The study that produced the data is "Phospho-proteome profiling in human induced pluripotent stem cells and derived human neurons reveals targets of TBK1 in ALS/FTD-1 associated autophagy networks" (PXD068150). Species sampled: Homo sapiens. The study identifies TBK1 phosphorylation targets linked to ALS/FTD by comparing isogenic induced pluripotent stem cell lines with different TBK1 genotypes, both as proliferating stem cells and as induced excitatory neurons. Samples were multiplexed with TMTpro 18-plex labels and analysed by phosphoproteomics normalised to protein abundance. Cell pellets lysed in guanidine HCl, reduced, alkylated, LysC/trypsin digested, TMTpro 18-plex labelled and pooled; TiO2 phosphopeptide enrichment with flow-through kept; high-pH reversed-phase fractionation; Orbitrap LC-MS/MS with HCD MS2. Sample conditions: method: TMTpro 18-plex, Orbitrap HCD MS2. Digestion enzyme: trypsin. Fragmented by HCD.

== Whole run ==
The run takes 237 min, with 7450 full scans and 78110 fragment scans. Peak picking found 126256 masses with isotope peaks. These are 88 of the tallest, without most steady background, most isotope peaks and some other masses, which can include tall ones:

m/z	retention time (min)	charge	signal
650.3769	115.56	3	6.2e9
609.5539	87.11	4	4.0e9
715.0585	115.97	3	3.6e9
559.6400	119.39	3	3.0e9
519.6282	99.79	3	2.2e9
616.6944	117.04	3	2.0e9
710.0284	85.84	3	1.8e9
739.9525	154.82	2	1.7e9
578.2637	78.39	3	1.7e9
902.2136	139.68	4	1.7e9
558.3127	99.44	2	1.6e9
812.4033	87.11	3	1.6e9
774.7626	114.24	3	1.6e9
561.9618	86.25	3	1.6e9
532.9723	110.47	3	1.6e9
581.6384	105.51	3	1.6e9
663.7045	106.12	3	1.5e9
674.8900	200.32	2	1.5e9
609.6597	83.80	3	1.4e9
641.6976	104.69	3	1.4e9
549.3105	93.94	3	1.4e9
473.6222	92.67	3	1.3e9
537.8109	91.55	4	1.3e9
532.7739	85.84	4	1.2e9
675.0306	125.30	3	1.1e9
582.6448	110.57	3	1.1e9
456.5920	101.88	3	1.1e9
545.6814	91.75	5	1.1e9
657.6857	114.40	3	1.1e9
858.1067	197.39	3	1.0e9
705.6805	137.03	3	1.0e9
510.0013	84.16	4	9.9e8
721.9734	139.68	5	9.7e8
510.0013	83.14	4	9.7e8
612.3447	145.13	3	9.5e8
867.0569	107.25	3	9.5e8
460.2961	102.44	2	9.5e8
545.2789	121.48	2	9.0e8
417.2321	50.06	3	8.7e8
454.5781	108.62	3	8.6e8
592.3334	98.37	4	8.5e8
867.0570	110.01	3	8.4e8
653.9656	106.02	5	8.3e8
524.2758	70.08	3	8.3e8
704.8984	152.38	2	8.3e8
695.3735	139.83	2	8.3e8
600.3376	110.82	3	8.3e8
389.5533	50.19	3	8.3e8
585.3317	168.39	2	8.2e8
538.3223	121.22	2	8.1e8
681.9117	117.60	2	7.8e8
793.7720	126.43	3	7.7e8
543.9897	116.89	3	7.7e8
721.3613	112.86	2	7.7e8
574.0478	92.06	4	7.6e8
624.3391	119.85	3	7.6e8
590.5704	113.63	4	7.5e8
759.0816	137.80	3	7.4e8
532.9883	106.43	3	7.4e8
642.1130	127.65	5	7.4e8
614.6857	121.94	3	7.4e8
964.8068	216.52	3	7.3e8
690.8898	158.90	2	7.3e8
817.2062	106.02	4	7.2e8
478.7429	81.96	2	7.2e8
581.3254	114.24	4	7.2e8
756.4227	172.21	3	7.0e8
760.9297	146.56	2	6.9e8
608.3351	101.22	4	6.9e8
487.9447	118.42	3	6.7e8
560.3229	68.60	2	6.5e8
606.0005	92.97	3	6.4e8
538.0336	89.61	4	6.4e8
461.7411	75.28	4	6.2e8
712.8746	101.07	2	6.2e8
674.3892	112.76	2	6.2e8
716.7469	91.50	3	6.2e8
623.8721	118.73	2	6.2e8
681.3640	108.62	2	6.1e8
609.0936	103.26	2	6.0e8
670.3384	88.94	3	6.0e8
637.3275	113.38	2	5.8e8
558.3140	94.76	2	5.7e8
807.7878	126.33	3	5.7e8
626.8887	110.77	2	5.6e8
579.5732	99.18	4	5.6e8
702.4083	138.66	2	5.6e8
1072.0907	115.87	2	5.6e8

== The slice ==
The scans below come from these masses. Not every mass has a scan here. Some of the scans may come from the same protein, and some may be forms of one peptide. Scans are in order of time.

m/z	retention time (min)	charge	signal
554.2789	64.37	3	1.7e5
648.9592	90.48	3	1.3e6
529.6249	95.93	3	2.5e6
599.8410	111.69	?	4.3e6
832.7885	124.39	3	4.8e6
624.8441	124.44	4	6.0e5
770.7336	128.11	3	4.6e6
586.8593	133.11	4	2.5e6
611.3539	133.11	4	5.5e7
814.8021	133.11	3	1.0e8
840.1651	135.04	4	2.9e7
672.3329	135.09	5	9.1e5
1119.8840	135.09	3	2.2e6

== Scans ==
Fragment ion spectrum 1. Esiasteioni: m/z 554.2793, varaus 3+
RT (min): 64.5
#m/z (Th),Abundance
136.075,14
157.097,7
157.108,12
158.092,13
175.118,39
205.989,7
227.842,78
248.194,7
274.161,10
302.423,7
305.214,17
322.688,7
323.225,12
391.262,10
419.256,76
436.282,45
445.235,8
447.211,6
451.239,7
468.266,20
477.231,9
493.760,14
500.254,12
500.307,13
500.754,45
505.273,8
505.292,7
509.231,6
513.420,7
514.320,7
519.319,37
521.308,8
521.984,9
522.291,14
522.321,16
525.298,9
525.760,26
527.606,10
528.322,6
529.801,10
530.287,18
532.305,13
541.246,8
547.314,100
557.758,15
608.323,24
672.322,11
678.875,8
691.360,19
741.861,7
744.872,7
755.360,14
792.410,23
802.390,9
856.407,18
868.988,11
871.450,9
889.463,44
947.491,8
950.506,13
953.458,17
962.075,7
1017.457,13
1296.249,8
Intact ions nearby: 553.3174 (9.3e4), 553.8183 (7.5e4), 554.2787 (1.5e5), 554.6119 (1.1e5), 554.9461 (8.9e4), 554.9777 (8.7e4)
What it could be:
1. (+304.21)-NQPPTM(+15.99)GM(+15.99)GHVR, 99%
Protein: Protein cordon-bleu (COBL, O75128)
Fragment assignments: [(157.108, "y1-H2O"), (158.092, "y1-NH3"), (175.118, "y1"), (305.214, "tag ion"), (391.262, "a1"), (419.256, "b1"), (451.239, "y4-NH3"), (468.266, "y4"), (477.231, "y9-CH4SO 2+"), (509.231, "y9 2+"), (519.319, "a2"), (525.760, "y10-CH4SO 2+"), (530.287, "b2-NH3"), (547.314, "b2"), (557.758, "y10 2+"), (608.323, "y6-CH4SO"), (672.322, "y6"), (755.360, "y7-CH4SO"), (856.407, "y8-CH4SO"), (953.458, "y9-CH4SO"), (1017.457, "y9")]

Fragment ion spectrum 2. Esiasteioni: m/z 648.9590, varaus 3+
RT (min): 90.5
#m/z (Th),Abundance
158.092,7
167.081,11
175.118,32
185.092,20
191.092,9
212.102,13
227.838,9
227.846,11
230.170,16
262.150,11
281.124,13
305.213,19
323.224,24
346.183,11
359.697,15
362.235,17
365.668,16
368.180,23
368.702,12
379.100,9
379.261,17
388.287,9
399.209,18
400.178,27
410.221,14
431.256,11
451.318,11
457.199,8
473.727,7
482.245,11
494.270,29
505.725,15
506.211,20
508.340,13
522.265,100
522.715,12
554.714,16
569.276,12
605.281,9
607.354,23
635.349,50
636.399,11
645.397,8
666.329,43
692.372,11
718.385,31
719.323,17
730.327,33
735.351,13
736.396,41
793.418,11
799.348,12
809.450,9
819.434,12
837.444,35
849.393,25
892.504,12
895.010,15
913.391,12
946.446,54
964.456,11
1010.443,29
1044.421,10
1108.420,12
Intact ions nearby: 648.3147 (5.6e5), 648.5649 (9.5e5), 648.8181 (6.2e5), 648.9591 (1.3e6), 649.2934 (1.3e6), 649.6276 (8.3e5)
What it could be:
1. (+304.21)-GC(+57.02)LTTPNS(+79.97)PSM(+15.99)HSR, 99%
Protein: Protein cordon-bleu (COBL, O75128)
Fragment assignments: [(158.092, "y1-NH3"), (167.081, "internal PS-H2O"), (175.118, "y1"), (185.092, "internal PS"), (212.102, "internal PN"), (262.150, "y2"), (305.213, "tag ion"), (362.235, "b1"), (365.668, "y6 2+"), (379.100, "internal PNS(+79.97)"), (399.209, "y3"), (400.178, "y7-H3PO4 2+"), (457.199, "y8-H3PO4 2+"), (482.245, "y4-CH4SO"), (494.270, "a2"), (505.725, "y9-H3PO4 2+"), (522.265, "b2"), (522.715, "y9-CH4SO 2+"), (554.714, "y9 2+"), (569.276, "y5-CH4SO"), (607.354, "a3"), (635.349, "b3"), (666.329, "y6-CH4SO"), (718.385, "b4-H2O"), (730.327, "y6"), (736.396, "b4"), (799.348, "y7-H3PO4"), (809.450, "a5"), (819.434, "b5-H2O"), (837.444, "b5"), (913.391, "y8-H3PO4"), (1010.443, "y9-H3PO4"), (1044.421, "y9-CH4SO"), (1108.420, "y9")]

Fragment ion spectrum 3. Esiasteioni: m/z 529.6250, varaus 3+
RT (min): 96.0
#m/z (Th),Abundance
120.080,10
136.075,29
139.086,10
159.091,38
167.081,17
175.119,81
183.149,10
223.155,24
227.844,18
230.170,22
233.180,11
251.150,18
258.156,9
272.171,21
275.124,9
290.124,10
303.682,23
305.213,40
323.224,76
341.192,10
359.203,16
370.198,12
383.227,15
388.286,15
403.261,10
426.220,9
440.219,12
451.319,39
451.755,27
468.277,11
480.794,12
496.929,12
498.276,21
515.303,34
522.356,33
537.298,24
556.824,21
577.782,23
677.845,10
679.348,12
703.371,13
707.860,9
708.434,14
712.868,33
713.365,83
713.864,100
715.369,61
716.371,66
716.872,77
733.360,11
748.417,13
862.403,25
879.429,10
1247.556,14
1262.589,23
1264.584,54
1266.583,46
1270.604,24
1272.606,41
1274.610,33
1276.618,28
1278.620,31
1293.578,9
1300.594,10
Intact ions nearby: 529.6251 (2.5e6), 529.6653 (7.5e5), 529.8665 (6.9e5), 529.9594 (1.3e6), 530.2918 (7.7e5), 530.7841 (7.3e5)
What it could be:
1. (+304.21)-C(+57.02)REEWAK(+304.21), 90%
Protein: Pseudouridylate synthase 7 homolog (PUS7, Q96PZ0)
Fragment assignments: [(159.091, "W immonium"), (305.213, "tag ion"), (440.219, "b4 2+"), (451.319, "y1"), (522.356, "y2"), (708.434, "y3"), (733.360, "b3-NH3"), (862.403, "b4-NH3"), (879.429, "b4")]

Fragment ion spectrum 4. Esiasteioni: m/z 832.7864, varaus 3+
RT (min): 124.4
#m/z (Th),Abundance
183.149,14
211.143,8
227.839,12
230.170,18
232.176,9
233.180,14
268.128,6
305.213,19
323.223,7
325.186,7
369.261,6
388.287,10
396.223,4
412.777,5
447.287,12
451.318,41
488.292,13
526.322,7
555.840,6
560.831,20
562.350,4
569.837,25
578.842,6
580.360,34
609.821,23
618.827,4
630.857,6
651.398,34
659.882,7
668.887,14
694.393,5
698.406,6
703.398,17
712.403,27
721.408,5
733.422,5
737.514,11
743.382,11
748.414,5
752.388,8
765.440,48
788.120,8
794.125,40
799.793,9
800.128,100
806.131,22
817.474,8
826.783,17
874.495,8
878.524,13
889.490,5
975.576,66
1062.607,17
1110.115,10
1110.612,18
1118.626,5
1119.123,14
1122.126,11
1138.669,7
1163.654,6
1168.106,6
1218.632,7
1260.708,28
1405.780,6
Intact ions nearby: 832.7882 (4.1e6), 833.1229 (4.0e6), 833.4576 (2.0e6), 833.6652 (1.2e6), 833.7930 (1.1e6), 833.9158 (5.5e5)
What it could be:
1. (+304.21)-K(+304.21)SS(+79.97)TGSPTSPLNAEK(+304.21), 90%
2. (+304.21)-K(+304.21)S(+79.97)STGSPTSPLNAEK(+304.21), 5%
Protein: Myosin light chain kinase, smooth muscle (MYLK, Q15746)
Fragment assignments for the leading candidate: [(183.149, "internal PL-CO"), (211.143, "internal PL"), (305.213, "tag ion"), (325.186, "internal PLN"), (369.261, "b1 2+"), (396.223, "internal PLNA"), (412.777, "b2 2+"), (447.287, "b3-H3PO4 2+"), (451.318, "y1"), (488.292, "y6 2+"), (526.322, "b5-H3PO4 2+"), (562.350, "y2-H2O"), (569.837, "b6-H3PO4 2+"), (580.360, "y2"), (609.821, "b6-H2O 2+"), (618.827, "b6 2+"), (630.857, "y9 2+"), (651.398, "y3"), (668.887, "b8-H3PO4 2+"), (712.403, "b9-H3PO4 2+"), (737.514, "b1"), (748.414, "y4-NH3"), (752.388, "b9-H2O 2+"), (765.440, "y4"), (800.128, "precursor-H3PO4 3+"), (817.474, "b11-H3PO4 2+"), (826.783, "precursor-H2O 3+"), (874.495, "b12-H3PO4 2+"), (878.524, "y5"), (975.576, "y6"), (1062.607, "y7"), (1138.669, "b6-H3PO4"), (1163.654, "y8"), (1218.632, "b6-H2O"), (1260.708, "y9")]

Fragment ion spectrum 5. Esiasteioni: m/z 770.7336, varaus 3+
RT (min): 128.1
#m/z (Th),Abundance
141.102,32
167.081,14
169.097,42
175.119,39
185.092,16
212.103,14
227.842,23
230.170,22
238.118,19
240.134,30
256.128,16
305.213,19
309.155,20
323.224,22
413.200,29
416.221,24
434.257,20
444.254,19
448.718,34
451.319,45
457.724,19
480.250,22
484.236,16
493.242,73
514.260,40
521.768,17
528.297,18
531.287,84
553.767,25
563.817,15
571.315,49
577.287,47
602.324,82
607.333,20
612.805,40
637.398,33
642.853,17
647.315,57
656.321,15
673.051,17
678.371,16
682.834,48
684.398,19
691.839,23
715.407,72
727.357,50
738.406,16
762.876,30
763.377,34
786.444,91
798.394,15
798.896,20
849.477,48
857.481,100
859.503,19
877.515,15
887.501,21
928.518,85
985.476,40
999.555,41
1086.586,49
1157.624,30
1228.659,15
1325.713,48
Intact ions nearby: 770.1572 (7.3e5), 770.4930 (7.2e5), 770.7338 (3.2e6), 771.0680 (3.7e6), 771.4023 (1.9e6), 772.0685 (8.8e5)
What it could be:
1. (+304.21)-RSGAS(+79.97)AAPAASAAAALAPSATR, 85%
2. (+304.21)-RS(+79.97)GASAAPAASAAAALAPSATR, 15%
Protein: Isoform 3 of Centromere protein V (CENPV, Q7Z7K6-3)
Fragment assignments for the leading candidate: [(141.102, "internal AP-CO"), (167.081, "internal PS-H2O"), (169.097, "internal AP"), (175.119, "y1"), (185.092, "internal PS"), (238.118, "internal APS-H2O"), (240.134, "internal AAP"), (256.128, "internal APS"), (305.213, "tag ion"), (413.200, "b5-H2O 2+"), (416.221, "y4-H2O"), (444.254, "b7-H3PO4 2+"), (448.718, "b6-H2O 2+"), (457.724, "b6 2+"), (484.236, "b7-H2O 2+"), (493.242, "b7 2+"), (514.260, "y5-NH3"), (528.297, "b9-H3PO4 2+"), (531.287, "y5"), (563.817, "b10-H3PO4 2+"), (577.287, "b9 2+"), (602.324, "y6"), (607.333, "b11-H3PO4 2+"), (612.805, "b10 2+"), (642.853, "b12-H3PO4 2+"), (647.315, "b11-H2O 2+"), (656.321, "b11 2+"), (678.371, "b13-H3PO4 2+"), (682.834, "b12-H2O 2+"), (691.839, "b12 2+"), (715.407, "y7"), (727.357, "b13 2+"), (762.876, "b14 2+"), (763.377, "b14 2+ isotope"), (786.444, "y8"), (798.394, "b15 2+"), (798.896, "b15 2+ isotope"), (857.481, "y9"), (887.501, "b7-H3PO4"), (928.518, "y10"), (985.476, "b7"), (999.555, "y11"), (1086.586, "y12"), (1157.624, "y13"), (1228.659, "y14"), (1325.713, "y15")]

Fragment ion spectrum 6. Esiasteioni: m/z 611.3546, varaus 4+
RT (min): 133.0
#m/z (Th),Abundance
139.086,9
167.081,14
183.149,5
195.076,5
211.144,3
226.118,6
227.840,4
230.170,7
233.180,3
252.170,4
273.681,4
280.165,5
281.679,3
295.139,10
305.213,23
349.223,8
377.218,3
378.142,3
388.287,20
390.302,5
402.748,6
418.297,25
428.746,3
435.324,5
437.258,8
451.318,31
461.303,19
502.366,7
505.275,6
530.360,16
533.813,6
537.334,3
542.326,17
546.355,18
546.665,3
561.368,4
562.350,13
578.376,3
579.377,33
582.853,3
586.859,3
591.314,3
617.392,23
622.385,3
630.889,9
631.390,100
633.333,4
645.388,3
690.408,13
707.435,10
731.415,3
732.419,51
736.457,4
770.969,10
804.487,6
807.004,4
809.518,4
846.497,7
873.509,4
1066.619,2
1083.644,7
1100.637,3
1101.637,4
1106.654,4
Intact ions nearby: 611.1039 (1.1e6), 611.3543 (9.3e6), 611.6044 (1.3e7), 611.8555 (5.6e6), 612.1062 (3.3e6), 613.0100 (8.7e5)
What it could be:
1. (+304.21)-LQADPK(+304.21)PIS(+79.97)PQQK(+304.21), 99%
Protein: Protein cordon-bleu (COBL, O75128)
Fragment assignments: [(183.149, "internal PI-CO"), (211.144, "internal PI"), (226.118, "internal PQ"), (281.679, "y2-NH3 2+"), (305.213, "tag ion"), (378.142, "internal PIS(+79.97)"), (390.302, "a1"), (402.748, "y4 2+"), (418.297, "b1"), (437.258, "y5-H3PO4 2+"), (451.318, "y1"), (502.366, "internal PK(+304.21)-CO"), (530.360, "internal PK(+304.21)"), (542.326, "y7-H3PO4 2+"), (546.355, "b2"), (561.368, "y2-H2O"), (562.350, "y2-NH3"), (579.377, "y2"), (586.859, "precursor-H3PO4 4+"), (591.314, "y7 2+"), (617.392, "b3"), (622.385, "b6-H2O 2+"), (631.390, "b6 2+"), (645.388, "internal DPK(+304.21)"), (690.408, "y3-NH3"), (707.435, "y3"), (732.419, "b4"), (736.457, "b8 2+"), (770.969, "b9-H3PO4 2+"), (804.487, "y4"), (807.004, "y9-H3PO4 2+"), (873.509, "y5-H3PO4"), (1083.644, "y7-H3PO4")]

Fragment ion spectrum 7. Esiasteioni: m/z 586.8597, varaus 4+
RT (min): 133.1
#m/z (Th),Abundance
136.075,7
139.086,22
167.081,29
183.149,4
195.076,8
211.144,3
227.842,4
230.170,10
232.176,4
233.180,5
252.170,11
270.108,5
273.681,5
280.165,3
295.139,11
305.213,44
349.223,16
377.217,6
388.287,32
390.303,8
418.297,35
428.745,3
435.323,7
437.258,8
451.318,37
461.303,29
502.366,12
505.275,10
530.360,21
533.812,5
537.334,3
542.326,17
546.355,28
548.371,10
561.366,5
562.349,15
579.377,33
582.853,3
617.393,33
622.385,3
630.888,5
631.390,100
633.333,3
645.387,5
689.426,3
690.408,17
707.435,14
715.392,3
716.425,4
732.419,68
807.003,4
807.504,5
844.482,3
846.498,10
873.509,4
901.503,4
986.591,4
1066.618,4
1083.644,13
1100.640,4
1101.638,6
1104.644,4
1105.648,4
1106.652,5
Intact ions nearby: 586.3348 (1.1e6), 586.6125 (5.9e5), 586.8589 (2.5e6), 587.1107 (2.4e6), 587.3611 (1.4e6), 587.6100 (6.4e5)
Compared with scan 6, the neutral mass is about 97.98 Da lighter. Recurring here: that scan's b1, b2, b3, b4, b6 2+, y1, y2 and y3. Moved by the same mass, divided by the ion's charge: that scan's y7 2+ to 542.326.
What it could be:
1. (+304.21)-LQADPK(+304.21)PIS(-18.01)PQQK(+304.21), 90%
Protein: Protein cordon-bleu (COBL, O75128)
Fragment assignments: [(139.086, "internal S(-18.01)P-CO"), (167.081, "internal S(-18.01)P"), (183.149, "internal PI-CO"), (211.144, "internal PI"), (280.165, "internal PIS(-18.01)"), (295.139, "internal S(-18.01)PQ"), (305.213, "tag ion"), (377.217, "internal PIS(-18.01)P"), (390.303, "a1"), (418.297, "b1"), (428.745, "y5-NH3 2+"), (437.258, "y5 2+"), (451.318, "y1"), (502.366, "internal PK(+304.21)-CO"), (505.275, "internal PIS(-18.01)PQ"), (530.360, "internal PK(+304.21)"), (533.812, "y7-NH3 2+"), (542.326, "y7 2+"), (546.355, "b2"), (561.366, "y2-H2O"), (562.349, "y2-NH3"), (579.377, "y2"), (617.393, "b3"), (622.385, "b6-H2O 2+"), (631.390, "b6 2+"), (633.333, "internal PIS(-18.01)PQQ"), (645.387, "internal DPK(+304.21)"), (689.426, "y3-H2O"), (690.408, "y3-NH3"), (707.435, "y3"), (715.392, "b4-NH3"), (716.425, "internal ADPK(+304.21)"), (732.419, "b4"), (807.003, "y9 2+"), (807.504, "y9 2+ isotope"), (873.509, "y5"), (986.591, "y6"), (1066.618, "y7-NH3"), (1083.644, "y7")]

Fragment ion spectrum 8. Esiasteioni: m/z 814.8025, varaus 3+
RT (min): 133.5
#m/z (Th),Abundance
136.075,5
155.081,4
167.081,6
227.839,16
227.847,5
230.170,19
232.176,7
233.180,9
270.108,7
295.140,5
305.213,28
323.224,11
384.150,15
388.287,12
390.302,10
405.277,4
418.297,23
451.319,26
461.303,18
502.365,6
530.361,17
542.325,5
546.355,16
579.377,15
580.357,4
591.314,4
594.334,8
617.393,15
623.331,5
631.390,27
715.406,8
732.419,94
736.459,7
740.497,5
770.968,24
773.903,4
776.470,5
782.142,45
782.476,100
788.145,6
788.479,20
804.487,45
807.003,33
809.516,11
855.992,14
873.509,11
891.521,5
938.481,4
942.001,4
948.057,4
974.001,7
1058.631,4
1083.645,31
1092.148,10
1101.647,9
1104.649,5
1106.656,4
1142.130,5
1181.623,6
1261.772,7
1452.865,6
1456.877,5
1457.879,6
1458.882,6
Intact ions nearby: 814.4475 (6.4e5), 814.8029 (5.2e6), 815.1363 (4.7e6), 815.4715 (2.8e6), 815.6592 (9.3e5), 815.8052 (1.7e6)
Same neutral mass as scan 6, in a different charge state. Shared peaks include scan 6's b3, b4, b6 2+, b8 2+, y1, y2, y4 and y7 2+.
What it could be:
1. (+304.21)-LQADPK(+304.21)PIS(+79.97)PQQK(+304.21), 99%
Protein: Protein cordon-bleu (COBL, O75128)
Fragment assignments: [(305.213, "tag ion"), (390.302, "a1"), (418.297, "b1"), (451.319, "y1"), (502.365, "internal PK(+304.21)-CO"), (530.361, "internal PK(+304.21)"), (542.325, "y7-H3PO4 2+"), (546.355, "b2"), (579.377, "y2"), (591.314, "y7 2+"), (617.393, "b3"), (631.390, "b6 2+"), (732.419, "b4"), (736.459, "b8 2+"), (740.497, "internal PK(+304.21)PI"), (770.968, "b9-H3PO4 2+"), (782.142, "precursor-H3PO4 3+"), (782.476, "precursor-H3PO4 3+ isotope"), (804.487, "y4"), (807.003, "y9-H3PO4 2+"), (855.992, "y9 2+"), (873.509, "y5-H3PO4"), (1083.645, "y7-H3PO4"), (1181.623, "y7"), (1261.772, "b6")]

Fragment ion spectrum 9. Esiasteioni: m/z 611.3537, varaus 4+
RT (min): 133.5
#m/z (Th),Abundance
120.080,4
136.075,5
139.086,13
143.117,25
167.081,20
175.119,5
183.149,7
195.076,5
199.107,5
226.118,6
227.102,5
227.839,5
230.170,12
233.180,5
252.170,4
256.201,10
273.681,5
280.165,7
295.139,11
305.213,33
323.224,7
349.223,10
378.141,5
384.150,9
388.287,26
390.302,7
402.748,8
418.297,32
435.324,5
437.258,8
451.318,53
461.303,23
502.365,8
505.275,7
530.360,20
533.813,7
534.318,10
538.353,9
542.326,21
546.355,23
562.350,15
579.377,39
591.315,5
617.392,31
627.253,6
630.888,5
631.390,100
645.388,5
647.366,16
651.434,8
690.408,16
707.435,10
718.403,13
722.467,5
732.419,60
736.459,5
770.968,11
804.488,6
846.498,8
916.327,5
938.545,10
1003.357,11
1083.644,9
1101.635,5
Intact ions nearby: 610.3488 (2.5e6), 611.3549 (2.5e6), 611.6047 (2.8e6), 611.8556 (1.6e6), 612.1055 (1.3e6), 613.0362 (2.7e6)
Same neutral mass as scan 8, at another charge and at about the same time. Recurring here: that scan's b3, b4, b6 2+, b8 2+, y1, y2, y4 and y7 2+.
What it could be:
1. (+304.21)-LQADPK(+304.21)PIS(+79.97)PQQK(+304.21), 99%
Protein: Protein cordon-bleu (COBL, O75128)
Fragment assignments: [(226.118, "internal PQ"), (305.213, "tag ion"), (378.141, "internal PIS(+79.97)"), (390.302, "a1"), (402.748, "y4 2+"), (418.297, "b1"), (437.258, "y5-H3PO4 2+"), (451.318, "y1"), (502.365, "internal PK(+304.21)-CO"), (530.360, "internal PK(+304.21)"), (542.326, "y7-H3PO4 2+"), (546.355, "b2"), (562.350, "y2-NH3"), (579.377, "y2"), (591.315, "y7 2+"), (617.392, "b3"), (631.390, "b6 2+"), (645.388, "internal DPK(+304.21)"), (690.408, "y3-NH3"), (707.435, "y3"), (732.419, "b4"), (736.459, "b8 2+"), (770.968, "b9-H3PO4 2+"), (804.488, "y4"), (1083.644, "y7-H3PO4")]

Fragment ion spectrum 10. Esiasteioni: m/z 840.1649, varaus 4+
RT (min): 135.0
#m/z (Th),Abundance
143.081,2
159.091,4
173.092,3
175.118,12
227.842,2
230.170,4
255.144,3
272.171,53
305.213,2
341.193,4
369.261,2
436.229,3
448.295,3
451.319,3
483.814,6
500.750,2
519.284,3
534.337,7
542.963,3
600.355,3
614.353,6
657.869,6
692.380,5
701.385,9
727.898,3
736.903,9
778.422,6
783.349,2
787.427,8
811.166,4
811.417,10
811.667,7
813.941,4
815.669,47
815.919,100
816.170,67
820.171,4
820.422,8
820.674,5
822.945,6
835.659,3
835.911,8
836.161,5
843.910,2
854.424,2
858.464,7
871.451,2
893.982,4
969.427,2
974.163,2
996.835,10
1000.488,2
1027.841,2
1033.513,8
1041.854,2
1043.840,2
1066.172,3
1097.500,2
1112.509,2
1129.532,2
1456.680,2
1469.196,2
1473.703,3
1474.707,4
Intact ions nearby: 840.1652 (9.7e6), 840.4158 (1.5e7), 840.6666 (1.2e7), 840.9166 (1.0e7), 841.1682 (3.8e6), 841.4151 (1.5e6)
What it could be:
1. (+304.21)-K(+304.21)ASATC(+57.02)SSATAAASSGLEEWTSRS(+79.97)PR, 95%
Protein: OTU domain-containing protein 5 (OTUD5, Q96G74)
Fragment assignments: [(143.081, "internal AA"), (159.091, "W immonium"), (173.092, "internal AT"), (175.118, "y1"), (255.144, "y2-NH3"), (272.171, "y2"), (305.213, "tag ion"), (341.193, "y3-H3PO4"), (369.261, "b1 2+"), (436.229, "y7-H3PO4 2+"), (448.295, "b3 2+"), (483.814, "b4 2+"), (500.750, "y8-H3PO4 2+"), (534.337, "b5 2+"), (614.353, "b6 2+"), (657.869, "b7 2+"), (692.380, "b8-H2O 2+"), (701.385, "b8 2+"), (727.898, "b9-H2O 2+"), (736.903, "b9 2+"), (778.422, "b10-H2O 2+"), (783.349, "y6"), (787.427, "b10 2+"), (813.941, "b11-H2O 2+"), (815.669, "precursor-H3PO4 4+"), (815.919, "precursor-H3PO4 4+ isotope"), (816.170, "precursor-H3PO4 4+ 2nd isotope"), (822.945, "b11 2+"), (835.659, "precursor-H2O 4+"), (835.911, "precursor-NH3 4+"), (836.161, "precursor-NH3 4+ isotope"), (843.910, "y16-H3PO4 2+"), (858.464, "b12 2+"), (871.451, "y7-H3PO4"), (893.982, "b13 2+"), (969.427, "y7"), (1000.488, "y8-H3PO4"), (1129.532, "y9-H3PO4"), (1473.703, "y13-H3PO4"), (1474.707, "y13-H3PO4 isotope")]

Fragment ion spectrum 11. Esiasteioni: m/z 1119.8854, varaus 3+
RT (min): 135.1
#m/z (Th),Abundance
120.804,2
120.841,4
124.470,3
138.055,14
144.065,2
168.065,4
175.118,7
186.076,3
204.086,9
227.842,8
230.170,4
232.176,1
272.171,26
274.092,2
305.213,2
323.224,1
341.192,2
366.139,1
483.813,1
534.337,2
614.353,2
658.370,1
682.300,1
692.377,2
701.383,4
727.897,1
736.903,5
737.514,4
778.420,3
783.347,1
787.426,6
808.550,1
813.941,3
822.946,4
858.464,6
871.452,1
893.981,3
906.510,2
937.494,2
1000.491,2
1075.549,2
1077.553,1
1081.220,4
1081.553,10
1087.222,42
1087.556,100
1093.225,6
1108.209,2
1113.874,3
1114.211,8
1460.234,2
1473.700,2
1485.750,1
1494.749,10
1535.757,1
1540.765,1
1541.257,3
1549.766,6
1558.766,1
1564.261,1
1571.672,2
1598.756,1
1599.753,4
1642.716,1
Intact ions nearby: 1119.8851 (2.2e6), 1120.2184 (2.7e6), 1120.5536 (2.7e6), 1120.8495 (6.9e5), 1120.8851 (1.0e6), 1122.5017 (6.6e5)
Same neutral mass as scan 10, in a different charge state and at about the same time. Shared peaks include that scan's b9 2+, b10 2+, b11 2+, b12 2+, b13 2+, y1, y2 and y6.
What it could be:
1. (+304.21)-K(+304.21)ASATC(+57.02)SSATAAASSGLEEWTSRS(+79.97)PR, 98%
Protein: OTU domain-containing protein 5 (OTUD5, Q96G74)
Fragment assignments: [(175.118, "y1"), (272.171, "y2"), (305.213, "tag ion"), (341.192, "y3-H3PO4"), (483.813, "b4 2+"), (534.337, "b5 2+"), (614.353, "b6 2+"), (682.300, "y5"), (692.377, "b8-H2O 2+"), (701.383, "b8 2+"), (727.897, "b9-H2O 2+"), (736.903, "b9 2+"), (737.514, "b1"), (778.420, "b10-H2O 2+"), (783.347, "y6"), (787.426, "b10 2+"), (808.550, "b2"), (813.941, "b11-H2O 2+"), (822.946, "b11 2+"), (858.464, "b12 2+"), (871.452, "y7-H3PO4"), (893.981, "b13 2+"), (937.494, "b14 2+"), (1000.491, "y8-H3PO4"), (1087.222, "precursor-H3PO4 3+"), (1087.556, "precursor-H3PO4 3+ isotope"), (1113.874, "precursor-H2O 3+"), (1114.211, "precursor-NH3 3+"), (1460.234, "b23 2+"), (1473.700, "y13-H3PO4"), (1494.749, "b24-H3PO4 2+"), (1571.672, "y13"), (1642.716, "y14")]

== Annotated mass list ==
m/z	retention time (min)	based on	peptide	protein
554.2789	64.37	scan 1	(+304.21)-NQPPTM(+15.99)GM(+15.99)GHVR	COBL
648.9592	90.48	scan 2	(+304.21)-GC(+57.02)LTTPNS(+79.97)PSM(+15.99)HSR	COBL
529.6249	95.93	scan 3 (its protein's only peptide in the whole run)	(+304.21)-C(+57.02)REEWAK(+304.21)	PUS7 (rests on one peptide)
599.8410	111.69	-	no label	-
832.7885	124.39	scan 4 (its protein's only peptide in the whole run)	(+304.21)-K(+304.21)SS(+79.97)TGSPTSPLNAEK(+304.21) (site uncertain)	MYLK (rests on one peptide)
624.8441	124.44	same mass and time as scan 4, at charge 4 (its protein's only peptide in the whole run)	(+304.21)-K(+304.21)SS(+79.97)TGSPTSPLNAEK(+304.21) (site uncertain)	MYLK (rests on one peptide)
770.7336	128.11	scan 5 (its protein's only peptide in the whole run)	(+304.21)-RSGAS(+79.97)AAPAASAAAALAPSATR (site uncertain)	CENPV (rests on one peptide)
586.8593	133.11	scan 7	(+304.21)-LQADPK(+304.21)PIS(-18.01)PQQK(+304.21)	COBL
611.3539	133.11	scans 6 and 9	(+304.21)-LQADPK(+304.21)PIS(+79.97)PQQK(+304.21)	COBL
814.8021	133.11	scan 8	(+304.21)-LQADPK(+304.21)PIS(+79.97)PQQK(+304.21)	COBL
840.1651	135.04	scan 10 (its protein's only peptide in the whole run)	(+304.21)-K(+304.21)ASATC(+57.02)SSATAAASSGLEEWTSRS(+79.97)PR	OTUD5 (rests on one peptide)
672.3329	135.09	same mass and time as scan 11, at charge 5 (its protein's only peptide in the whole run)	(+304.21)-K(+304.21)ASATC(+57.02)SSATAAASSGLEEWTSRS(+79.97)PR	OTUD5 (rests on one peptide)
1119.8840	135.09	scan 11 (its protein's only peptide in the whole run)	(+304.21)-K(+304.21)ASATC(+57.02)SSATAAASSGLEEWTSRS(+79.97)PR	OTUD5 (rests on one peptide)

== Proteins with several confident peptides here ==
- Scans 1, 2, 6, 7, 8 and 9: 3 peptides of Protein cordon-bleu (COBL, O75128). These scans cover residues 262-275, 807-819 and 834-845 of its 1261 residues.